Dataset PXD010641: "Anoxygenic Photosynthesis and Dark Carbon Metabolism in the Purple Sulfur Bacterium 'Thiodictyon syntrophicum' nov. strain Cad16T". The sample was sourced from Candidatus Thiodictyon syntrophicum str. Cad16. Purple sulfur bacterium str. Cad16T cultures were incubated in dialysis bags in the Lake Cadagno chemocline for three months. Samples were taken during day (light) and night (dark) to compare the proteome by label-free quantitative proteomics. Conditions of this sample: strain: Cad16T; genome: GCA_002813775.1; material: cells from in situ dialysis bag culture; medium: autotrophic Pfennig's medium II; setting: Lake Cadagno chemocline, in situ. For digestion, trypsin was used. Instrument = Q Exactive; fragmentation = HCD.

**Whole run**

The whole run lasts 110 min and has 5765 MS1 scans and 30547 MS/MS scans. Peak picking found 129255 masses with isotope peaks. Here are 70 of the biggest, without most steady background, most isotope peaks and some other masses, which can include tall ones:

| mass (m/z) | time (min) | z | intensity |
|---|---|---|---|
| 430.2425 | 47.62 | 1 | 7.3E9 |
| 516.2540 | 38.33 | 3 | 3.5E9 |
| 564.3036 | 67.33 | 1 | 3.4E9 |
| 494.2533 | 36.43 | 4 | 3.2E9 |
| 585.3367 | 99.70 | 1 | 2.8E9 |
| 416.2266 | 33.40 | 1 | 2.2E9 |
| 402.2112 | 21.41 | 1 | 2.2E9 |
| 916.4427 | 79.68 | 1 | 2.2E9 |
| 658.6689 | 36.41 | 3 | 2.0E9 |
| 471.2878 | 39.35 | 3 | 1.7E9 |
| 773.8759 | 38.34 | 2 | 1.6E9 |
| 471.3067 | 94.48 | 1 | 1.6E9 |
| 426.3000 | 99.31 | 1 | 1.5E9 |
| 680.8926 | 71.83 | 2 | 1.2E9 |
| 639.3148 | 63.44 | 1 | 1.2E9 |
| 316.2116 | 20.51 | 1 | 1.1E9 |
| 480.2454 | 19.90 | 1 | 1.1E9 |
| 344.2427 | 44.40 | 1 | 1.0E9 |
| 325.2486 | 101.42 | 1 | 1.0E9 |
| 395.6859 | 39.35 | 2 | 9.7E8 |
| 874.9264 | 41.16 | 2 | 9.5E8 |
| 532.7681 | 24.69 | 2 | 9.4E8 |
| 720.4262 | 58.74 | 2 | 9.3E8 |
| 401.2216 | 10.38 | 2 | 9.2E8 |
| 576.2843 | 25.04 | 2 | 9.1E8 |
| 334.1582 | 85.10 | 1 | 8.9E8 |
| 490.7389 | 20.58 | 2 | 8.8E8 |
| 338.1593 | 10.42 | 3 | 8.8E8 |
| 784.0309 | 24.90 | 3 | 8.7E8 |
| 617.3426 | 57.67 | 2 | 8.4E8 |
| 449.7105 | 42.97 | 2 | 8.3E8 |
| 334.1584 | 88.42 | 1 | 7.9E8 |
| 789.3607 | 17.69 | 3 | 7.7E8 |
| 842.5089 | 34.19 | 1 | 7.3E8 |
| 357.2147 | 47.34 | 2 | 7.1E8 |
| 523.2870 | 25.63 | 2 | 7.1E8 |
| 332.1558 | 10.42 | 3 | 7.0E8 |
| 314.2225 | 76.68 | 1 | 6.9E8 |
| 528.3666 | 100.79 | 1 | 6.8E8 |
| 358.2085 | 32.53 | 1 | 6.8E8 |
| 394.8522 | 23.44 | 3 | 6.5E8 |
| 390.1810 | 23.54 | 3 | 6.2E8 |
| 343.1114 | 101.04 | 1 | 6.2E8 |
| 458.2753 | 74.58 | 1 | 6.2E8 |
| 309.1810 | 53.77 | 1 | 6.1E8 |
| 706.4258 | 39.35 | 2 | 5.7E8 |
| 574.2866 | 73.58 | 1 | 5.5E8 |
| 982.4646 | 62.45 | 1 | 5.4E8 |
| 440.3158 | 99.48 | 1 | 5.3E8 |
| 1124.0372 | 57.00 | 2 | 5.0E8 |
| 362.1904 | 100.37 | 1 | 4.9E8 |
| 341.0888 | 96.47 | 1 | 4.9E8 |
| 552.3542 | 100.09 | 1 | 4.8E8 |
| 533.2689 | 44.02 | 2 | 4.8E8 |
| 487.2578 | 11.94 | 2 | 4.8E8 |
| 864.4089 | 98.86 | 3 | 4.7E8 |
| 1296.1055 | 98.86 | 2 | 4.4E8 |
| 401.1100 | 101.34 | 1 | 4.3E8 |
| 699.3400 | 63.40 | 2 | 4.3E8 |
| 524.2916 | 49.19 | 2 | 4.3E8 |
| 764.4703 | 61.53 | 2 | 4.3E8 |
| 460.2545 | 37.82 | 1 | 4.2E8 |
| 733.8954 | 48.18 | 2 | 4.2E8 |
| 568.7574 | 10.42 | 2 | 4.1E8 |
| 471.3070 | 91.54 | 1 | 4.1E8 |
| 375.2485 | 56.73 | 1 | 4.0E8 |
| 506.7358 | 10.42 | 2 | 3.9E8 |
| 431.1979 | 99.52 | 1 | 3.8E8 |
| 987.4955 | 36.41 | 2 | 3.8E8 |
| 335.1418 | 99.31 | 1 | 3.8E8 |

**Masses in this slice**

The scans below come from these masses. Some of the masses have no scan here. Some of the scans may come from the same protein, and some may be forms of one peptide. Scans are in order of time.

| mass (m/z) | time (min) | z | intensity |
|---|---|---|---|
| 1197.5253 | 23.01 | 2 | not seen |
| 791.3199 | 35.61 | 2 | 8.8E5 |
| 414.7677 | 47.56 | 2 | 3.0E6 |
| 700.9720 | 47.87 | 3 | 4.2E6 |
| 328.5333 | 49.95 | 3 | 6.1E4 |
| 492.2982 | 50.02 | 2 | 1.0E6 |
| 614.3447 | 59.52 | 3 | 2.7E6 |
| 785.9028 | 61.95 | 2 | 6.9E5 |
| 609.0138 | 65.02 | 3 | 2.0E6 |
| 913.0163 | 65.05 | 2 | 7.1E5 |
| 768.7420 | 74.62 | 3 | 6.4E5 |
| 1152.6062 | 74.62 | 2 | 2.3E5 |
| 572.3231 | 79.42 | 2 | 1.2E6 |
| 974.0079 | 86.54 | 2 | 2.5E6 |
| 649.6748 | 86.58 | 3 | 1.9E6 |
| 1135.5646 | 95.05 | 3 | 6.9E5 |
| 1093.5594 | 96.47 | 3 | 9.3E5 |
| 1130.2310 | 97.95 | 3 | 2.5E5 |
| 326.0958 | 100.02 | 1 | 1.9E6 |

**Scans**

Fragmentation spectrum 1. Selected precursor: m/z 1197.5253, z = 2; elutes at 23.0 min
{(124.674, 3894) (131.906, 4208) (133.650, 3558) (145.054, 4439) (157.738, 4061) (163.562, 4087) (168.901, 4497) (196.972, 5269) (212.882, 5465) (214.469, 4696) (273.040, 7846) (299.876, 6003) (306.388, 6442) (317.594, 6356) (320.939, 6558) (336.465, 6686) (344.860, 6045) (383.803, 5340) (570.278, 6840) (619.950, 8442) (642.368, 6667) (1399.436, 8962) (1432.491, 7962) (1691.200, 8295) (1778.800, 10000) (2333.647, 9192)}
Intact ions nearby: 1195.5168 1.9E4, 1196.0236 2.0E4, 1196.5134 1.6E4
Sequence: not identified

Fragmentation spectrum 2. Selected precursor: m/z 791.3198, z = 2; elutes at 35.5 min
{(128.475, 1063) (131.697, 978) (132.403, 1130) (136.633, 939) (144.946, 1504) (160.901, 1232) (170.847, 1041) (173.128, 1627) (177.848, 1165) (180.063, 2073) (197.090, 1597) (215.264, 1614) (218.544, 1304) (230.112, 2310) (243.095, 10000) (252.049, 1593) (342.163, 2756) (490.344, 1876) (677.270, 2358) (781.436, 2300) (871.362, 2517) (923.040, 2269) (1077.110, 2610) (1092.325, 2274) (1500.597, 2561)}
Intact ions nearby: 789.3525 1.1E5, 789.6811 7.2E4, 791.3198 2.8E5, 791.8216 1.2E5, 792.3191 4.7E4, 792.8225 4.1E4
Sequence: unassigned

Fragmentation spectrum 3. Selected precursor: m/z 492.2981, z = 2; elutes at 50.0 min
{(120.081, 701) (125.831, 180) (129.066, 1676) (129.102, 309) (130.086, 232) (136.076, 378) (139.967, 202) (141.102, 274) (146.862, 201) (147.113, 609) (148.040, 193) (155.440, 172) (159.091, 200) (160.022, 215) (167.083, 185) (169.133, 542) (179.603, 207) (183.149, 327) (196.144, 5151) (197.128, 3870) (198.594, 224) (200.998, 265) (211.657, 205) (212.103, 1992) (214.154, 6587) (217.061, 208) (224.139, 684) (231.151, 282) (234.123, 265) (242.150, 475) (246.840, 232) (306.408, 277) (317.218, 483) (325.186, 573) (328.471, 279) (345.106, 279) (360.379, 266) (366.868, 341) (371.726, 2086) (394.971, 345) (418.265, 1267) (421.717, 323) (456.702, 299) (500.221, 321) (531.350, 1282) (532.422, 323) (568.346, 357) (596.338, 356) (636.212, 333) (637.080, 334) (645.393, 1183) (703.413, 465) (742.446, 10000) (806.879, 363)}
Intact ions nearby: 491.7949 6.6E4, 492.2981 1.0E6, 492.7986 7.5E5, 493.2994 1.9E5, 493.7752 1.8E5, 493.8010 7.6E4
Sequence: QIPNLTGLK [99%]
Explained peaks:
y7 742.45
a2 214.15
y7(2+) 371.73
internal PN 212.10
y5 531.35
y4 418.27
y6 645.39
b2-18 224.14
y1 147.11
internal IPN 325.19
y3 317.22
b2 242.15
internal PNLTGL 596.34
y1-18 129.10
y1-17 130.09

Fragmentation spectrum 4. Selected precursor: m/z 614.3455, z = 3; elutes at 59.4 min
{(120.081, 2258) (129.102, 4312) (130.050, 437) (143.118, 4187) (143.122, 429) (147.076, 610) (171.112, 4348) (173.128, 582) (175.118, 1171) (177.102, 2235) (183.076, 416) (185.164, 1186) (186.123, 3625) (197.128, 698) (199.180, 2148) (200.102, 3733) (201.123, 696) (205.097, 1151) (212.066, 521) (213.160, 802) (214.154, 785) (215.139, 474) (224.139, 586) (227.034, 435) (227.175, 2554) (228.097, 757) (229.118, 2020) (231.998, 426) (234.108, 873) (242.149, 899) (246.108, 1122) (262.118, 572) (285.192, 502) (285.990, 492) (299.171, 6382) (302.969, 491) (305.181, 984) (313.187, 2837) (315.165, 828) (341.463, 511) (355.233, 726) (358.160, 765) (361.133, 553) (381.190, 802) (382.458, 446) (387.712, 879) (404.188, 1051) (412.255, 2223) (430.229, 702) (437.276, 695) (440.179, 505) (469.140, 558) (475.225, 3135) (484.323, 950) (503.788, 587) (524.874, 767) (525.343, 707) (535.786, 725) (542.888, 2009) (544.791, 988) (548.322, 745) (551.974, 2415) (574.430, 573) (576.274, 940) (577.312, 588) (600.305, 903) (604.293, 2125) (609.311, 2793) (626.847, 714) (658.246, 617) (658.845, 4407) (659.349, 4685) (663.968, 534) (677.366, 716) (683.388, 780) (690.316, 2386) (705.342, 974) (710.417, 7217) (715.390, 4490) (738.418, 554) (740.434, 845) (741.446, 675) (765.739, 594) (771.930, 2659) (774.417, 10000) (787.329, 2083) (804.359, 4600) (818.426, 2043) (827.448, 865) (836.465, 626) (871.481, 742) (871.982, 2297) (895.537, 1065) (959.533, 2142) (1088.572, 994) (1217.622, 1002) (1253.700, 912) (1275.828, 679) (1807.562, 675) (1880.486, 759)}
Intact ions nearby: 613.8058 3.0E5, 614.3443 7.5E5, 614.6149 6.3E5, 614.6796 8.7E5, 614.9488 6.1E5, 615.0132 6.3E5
Sequence: VAQLIVEEGKPELM(ox)LR [99%]
Explained peaks:
y6 774.42
y6-64 710.42
b3 299.17
y5-18 659.35
y12(2+) 715.39
y11(2+) 658.85
b2 171.11
a2 143.12
internal AQL 313.19
y10(2+) 609.31
y13(2+) 771.93
b4 412.26
y8 959.53
y1 175.12
y8-64 895.54
y10 1217.62
y9 1088.57
y9(2+) 544.79
y4-64 484.32
y10-18(2+) 600.31
y6(2+) 387.71
y14-17(2+) 827.45
internal EGK 315.17
y12-64(2+) 683.39
internal VEE 358.16
y4 548.32
y15(2+) 871.48
internal QLI 355.23
y9-18(2+) 535.79
y5 677.37
y11-64(2+) 626.85
b5 525.34
y10-64(2+) 577.31

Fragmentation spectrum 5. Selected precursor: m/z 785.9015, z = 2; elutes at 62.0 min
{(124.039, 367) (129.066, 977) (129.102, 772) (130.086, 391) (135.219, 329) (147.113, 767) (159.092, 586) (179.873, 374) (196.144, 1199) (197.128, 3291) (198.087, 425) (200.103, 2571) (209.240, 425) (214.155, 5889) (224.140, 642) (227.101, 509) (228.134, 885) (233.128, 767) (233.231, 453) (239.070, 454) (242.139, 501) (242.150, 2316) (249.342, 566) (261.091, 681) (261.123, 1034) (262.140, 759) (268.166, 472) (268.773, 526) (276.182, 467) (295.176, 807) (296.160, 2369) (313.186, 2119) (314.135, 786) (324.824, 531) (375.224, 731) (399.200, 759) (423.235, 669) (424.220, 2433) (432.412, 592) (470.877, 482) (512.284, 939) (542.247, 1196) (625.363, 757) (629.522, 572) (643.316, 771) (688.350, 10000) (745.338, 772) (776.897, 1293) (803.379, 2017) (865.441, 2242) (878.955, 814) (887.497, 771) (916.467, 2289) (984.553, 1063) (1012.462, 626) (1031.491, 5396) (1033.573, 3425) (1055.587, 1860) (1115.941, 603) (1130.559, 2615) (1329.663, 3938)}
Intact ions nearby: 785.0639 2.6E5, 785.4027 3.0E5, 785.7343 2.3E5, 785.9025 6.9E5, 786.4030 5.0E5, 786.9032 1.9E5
Sequence: QIAQVDIDPSEIDK [99%]
Explained peaks:
y6 688.35
a2 214.16
y9 1031.49
y12 1329.66
y10 1130.56
internal AQ 200.10
b4-17 424.22
b3-17 296.16
b2 242.15
y8 916.47
b8-18 865.44
b3 313.19
y7 803.38
precursor-18(2+) 776.90
internal PSEID 542.25
internal QV 228.13
b3-18 295.18
internal PSE 314.14
y1-18 129.10
y1 147.11
y2 262.14
y3 375.22
b4-18 423.24
b2-18 224.14
y1-17 130.09

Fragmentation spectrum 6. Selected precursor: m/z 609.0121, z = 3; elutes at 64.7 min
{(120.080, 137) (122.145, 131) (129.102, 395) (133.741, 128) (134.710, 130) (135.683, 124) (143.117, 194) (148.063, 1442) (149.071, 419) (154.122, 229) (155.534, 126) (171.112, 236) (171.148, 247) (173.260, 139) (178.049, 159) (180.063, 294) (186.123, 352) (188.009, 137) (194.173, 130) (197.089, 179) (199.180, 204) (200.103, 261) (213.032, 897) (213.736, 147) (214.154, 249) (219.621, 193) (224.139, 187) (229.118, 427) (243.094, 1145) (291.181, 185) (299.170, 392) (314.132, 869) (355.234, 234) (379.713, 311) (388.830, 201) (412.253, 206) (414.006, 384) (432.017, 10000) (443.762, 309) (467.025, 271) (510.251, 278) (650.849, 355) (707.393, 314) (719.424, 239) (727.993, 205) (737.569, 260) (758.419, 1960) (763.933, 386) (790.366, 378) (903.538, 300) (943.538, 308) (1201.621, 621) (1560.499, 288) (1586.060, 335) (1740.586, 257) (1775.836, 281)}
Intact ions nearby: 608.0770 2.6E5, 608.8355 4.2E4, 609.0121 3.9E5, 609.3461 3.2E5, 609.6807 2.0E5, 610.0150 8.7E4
Against scan 4, the neutral mass is about 16.00 Da lighter. Recurring here: scan 4's b2, b3 and b4. Shifted by that mass, divided by the ion's charge: that scan's y6 to 758.42, y6(2+) to 379.71, y8 to 943.54, y10 to 1201.62, y11(2+) to 650.85.
Sequence: VAQLIVEEGKPELMLR [99%]
Explained peaks:
y6 758.42
y10 1201.62
b3 299.17
y13(2+) 763.93
y11(2+) 650.85
y12(2+) 707.39
y6(2+) 379.71
y7(2+) 443.76
y8 943.54
b2 171.11
b4 412.25
a2 143.12

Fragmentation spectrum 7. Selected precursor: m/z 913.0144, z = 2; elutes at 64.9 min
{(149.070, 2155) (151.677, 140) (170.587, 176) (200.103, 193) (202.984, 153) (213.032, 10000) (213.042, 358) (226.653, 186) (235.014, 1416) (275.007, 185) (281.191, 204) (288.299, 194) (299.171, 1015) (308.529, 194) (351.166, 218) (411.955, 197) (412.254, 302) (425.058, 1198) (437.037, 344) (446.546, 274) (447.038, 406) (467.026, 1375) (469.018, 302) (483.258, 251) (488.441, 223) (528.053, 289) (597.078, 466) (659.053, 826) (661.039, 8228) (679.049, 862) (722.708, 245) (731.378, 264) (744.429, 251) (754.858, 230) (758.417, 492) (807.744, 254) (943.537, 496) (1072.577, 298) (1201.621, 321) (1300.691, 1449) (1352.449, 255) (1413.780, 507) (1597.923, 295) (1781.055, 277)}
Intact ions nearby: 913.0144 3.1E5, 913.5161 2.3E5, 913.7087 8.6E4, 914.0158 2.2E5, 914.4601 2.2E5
Same neutral mass as scan 6, at another charge and at about the same time. Recurring here: that scan's b3, b4, y6, y8 and y10.
Sequence: VAQLIVEEGKPELMLR [90%]
Explained peaks:
y11 1300.69
b3 299.17
y12 1413.78
y8 943.54
y6 758.42
y10 1201.62
b4 412.25
y9 1072.58

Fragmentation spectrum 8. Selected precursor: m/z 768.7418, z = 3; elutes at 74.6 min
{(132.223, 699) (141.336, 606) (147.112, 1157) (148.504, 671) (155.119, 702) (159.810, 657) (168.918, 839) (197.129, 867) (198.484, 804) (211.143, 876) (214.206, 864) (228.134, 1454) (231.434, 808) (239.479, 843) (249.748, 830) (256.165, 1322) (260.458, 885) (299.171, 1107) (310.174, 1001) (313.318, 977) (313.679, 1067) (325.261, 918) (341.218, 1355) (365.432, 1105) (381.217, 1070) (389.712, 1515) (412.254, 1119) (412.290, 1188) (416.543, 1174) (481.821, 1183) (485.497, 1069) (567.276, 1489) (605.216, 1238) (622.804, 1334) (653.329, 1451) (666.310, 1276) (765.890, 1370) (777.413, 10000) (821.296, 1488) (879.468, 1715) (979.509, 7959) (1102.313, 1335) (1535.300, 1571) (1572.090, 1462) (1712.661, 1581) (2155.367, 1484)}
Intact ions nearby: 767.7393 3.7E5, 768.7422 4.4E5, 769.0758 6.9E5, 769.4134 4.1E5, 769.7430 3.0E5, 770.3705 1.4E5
Sequence: VGVALATSGPGSTNLTTPIADAYK [90%]
Explained peaks:
y7 777.41
y9 979.51
y5 567.28
internal GVA 228.13
y15-18(2+) 765.89
internal GVAL 341.22
b3 256.17
y1 147.11
y2 310.17

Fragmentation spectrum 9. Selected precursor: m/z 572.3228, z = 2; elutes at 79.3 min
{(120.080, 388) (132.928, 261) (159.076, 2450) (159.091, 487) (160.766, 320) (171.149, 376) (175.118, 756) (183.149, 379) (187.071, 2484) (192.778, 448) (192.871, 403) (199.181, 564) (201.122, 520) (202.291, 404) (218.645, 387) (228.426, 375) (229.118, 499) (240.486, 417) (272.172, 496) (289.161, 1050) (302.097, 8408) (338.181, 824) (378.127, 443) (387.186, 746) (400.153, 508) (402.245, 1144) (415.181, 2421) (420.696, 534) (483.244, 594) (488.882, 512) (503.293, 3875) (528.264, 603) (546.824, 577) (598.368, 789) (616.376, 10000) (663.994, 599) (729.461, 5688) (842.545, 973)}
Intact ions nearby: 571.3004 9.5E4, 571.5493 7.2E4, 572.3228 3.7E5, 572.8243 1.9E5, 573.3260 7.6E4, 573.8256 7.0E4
Sequence: DADLILTLGGR [99%]
Explained peaks:
y6 616.38
b3 302.10
y7 729.46
y5 503.29
b2 187.07
a2 159.08
b4 415.18
y4 402.25
y3 289.16
y8 842.55
y6-18 598.37
y1 175.12
a4 387.19
b5 528.26
internal DL-28 201.12
internal DL 229.12

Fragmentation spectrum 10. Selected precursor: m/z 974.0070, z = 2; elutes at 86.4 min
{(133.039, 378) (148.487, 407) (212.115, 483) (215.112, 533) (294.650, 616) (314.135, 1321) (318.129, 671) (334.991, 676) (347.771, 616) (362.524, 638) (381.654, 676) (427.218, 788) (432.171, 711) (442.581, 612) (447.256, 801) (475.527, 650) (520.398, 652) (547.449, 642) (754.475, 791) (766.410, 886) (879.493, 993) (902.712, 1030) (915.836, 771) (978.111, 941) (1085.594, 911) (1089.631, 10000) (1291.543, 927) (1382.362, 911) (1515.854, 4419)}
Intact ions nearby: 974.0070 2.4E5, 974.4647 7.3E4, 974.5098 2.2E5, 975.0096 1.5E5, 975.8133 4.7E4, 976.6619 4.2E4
Sequence: STENPTDLPLIFTASAAAK [90%]
Explained peaks:
y11 1089.63
y15 1515.85
internal PTD 314.14
y9 879.49
y8 766.41
y5 447.26
internal PTDL 427.22
b4 432.17
b3 318.13

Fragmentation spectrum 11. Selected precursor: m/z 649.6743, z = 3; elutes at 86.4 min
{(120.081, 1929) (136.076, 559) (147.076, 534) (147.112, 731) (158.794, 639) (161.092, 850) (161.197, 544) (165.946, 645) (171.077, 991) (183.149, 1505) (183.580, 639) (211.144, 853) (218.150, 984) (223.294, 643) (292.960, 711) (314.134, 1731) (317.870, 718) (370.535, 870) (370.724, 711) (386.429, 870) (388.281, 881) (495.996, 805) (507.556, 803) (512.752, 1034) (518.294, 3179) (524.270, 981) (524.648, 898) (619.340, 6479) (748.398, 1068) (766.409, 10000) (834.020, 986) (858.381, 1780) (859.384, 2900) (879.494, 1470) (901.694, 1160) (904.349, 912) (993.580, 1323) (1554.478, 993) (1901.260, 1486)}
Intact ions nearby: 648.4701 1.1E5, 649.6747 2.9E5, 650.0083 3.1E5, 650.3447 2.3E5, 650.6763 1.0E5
Sequence: STENPTDLPLIFTASAAAK [90%]
Explained peaks:
y8 766.41
y7 619.34
y6 518.29
imm(F) 120.08
b8 858.38
internal PTD 314.13
internal LP-28 183.15
y9 879.49
y8-18 748.40
b2-18 171.08
y2 218.15
internal PTDLP 524.27
internal LP 211.14
a2 161.09
y1 147.11

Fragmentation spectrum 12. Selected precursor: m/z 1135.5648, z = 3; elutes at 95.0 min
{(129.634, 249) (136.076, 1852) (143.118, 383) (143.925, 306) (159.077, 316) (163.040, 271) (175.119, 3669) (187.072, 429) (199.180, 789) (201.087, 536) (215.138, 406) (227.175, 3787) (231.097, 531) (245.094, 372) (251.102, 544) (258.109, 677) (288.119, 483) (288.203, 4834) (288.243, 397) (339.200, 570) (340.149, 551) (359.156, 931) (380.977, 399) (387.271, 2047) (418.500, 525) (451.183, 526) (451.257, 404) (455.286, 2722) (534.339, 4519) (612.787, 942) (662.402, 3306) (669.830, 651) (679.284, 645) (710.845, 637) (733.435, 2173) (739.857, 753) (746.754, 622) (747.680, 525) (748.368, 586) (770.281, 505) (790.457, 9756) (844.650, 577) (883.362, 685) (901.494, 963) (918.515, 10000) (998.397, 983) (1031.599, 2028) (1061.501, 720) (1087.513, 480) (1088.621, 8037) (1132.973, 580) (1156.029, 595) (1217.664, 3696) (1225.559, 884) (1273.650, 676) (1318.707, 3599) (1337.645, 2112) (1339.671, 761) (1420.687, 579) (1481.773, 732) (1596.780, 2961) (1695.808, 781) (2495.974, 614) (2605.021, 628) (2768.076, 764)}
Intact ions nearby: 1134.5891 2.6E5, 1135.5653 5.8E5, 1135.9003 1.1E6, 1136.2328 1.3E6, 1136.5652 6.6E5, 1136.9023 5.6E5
Sequence: LLIDPM(ox)SM(ox)QYLTGAEIDYTEGLQGAQFVIR [99%]
Explained peaks:
y8 918.52
y7 790.46
y10 1088.62
y2 288.20
y4 534.34
b2 227.18
y11 1217.66
y1 175.12
y12 1318.71
y5 662.40
b4 455.29
y6 733.44
b11 1337.65
y3 387.27
y9 1031.60
imm(Y) 136.08
y8-17 901.49
internal TGAE 359.16
a2 199.18
b15 1695.81
y13 1481.77
b9 1061.50
internal GAE 258.11
b11-64 1273.65
b12-18 1420.69
internal AE 201.09
internal TE 231.10
internal YTEG 451.18
internal PM(ox)SM(ox)QY 770.28
internal TEG 288.12
internal EG 187.07
internal LT 215.14
internal PM(ox) 245.09
internal TG 159.08

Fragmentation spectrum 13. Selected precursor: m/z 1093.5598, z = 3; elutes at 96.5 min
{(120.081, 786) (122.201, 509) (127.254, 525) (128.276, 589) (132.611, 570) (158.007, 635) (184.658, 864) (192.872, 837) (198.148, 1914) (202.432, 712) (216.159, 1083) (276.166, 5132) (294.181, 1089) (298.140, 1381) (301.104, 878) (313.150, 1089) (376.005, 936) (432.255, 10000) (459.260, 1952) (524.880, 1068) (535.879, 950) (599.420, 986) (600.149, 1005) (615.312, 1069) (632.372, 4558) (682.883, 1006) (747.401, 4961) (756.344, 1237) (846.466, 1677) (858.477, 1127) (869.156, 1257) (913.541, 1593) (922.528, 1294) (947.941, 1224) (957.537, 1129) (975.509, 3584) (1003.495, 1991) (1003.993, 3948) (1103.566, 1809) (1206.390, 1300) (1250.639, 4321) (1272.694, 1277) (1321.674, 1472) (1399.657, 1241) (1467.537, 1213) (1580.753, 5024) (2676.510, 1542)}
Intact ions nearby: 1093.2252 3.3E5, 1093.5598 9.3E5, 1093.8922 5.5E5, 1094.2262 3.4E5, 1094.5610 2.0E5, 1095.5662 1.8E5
Sequence: DSIPTLFITGQVPSGAIGSDAFQEVDTVGVTR at M+1 [90%]
Explained peaks:
y4 432.26
y2 276.17
y15 1580.75
y7 747.40
y6 632.37
y11 1250.64
y20(2+) iso1 1003.99
y9 975.51
y20(2+) 1003.50
internal PTLF 459.26
y10 1103.57
y8 846.47
y12 1321.67
b3-18 298.14
b12 1272.69
internal PSGA 313.15
imm(F) 120.08

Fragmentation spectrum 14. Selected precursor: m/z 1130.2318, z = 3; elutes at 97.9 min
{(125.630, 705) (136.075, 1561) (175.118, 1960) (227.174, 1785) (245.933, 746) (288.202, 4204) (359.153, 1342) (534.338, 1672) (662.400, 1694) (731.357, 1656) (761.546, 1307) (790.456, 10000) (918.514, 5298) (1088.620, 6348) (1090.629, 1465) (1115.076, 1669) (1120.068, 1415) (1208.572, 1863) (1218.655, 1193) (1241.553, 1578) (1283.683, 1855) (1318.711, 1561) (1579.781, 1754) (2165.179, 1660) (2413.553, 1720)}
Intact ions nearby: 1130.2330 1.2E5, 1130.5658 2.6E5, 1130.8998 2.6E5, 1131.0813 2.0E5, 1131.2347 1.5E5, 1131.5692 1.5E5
Sequence: LLIDPM(ox)SMQYLTGAEIDYTEGLQGAQFVIR [50%] or LLIDPMSM(ox)QYLTGAEIDYTEGLQGAQFVIR [40%]
These differ only in where the modification sits.
Explained peaks, assuming the first:
y7 790.46
y10 1088.62
y8 918.51
y2 288.20
y1 175.12
b10 1208.57
b2 227.17
y14-17 1579.78
y5 662.40
y4 534.34
imm(Y) 136.08
y12 1318.71
internal TGAE 359.15

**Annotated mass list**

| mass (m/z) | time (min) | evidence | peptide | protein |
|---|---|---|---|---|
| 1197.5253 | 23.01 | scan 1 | unknown | - |
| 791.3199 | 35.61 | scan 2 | unknown | - |
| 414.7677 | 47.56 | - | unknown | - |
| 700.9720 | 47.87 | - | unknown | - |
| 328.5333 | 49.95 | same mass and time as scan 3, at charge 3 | QIPNLTGLK | Acetolactate synthase (A0A2K8UFY2) |
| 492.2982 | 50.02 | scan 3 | QIPNLTGLK | Acetolactate synthase (A0A2K8UFY2) |
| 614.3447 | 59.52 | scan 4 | VAQLIVEEGKPELM(ox)LR | erpA |
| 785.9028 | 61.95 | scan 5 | QIAQVDIDPSEIDK | Acetolactate synthase (A0A2K8UFY2) |
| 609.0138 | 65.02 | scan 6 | VAQLIVEEGKPELMLR | erpA |
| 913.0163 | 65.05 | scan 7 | VAQLIVEEGKPELMLR | erpA |
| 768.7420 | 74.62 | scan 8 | VGVALATSGPGSTNLTTPIADAYK | Acetolactate synthase (A0A2K8UFY2) |
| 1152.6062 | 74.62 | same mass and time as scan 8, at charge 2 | VGVALATSGPGSTNLTTPIADAYK | Acetolactate synthase (A0A2K8UFY2) |
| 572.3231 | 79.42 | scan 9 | DADLILTLGGR | Acetolactate synthase (A0A2K8UFY2) |
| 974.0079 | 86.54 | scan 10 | STENPTDLPLIFTASAAAK | erpA |
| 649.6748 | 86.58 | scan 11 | STENPTDLPLIFTASAAAK | erpA |
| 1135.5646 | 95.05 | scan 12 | LLIDPM(ox)SM(ox)QYLTGAEIDYTEGLQGAQFVIR | erpA |
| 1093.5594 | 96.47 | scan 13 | DSIPTLFITGQVPSGAIGSDAFQEVDTVGVTR at M+1 | Acetolactate synthase (A0A2K8UFY2) |
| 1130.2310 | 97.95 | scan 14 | LLIDPM(ox)SMQYLTGAEIDYTEGLQGAQFVIR (site uncertain) | erpA |
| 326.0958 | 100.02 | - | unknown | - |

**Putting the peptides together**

- Scans 3, 5, 8, 9 and 13: 5 peptides of Acetolactate synthase (THSYN_27935, A0A2K8UFY2, Candidatus Thiodictyon). These scans cover residues 79-134, 278-288, 303-316 and 514-522 of its 581 residues.
- Scans 4, 6, 7, 10, 11, 12 and 14: 3 peptides of Iron-sulfur cluster insertion protein ErpA (erpA, A0A2K8U3M3, Candidatus Thiodictyon). These scans cover residues 2-36 and 71-100 of its 116 residues.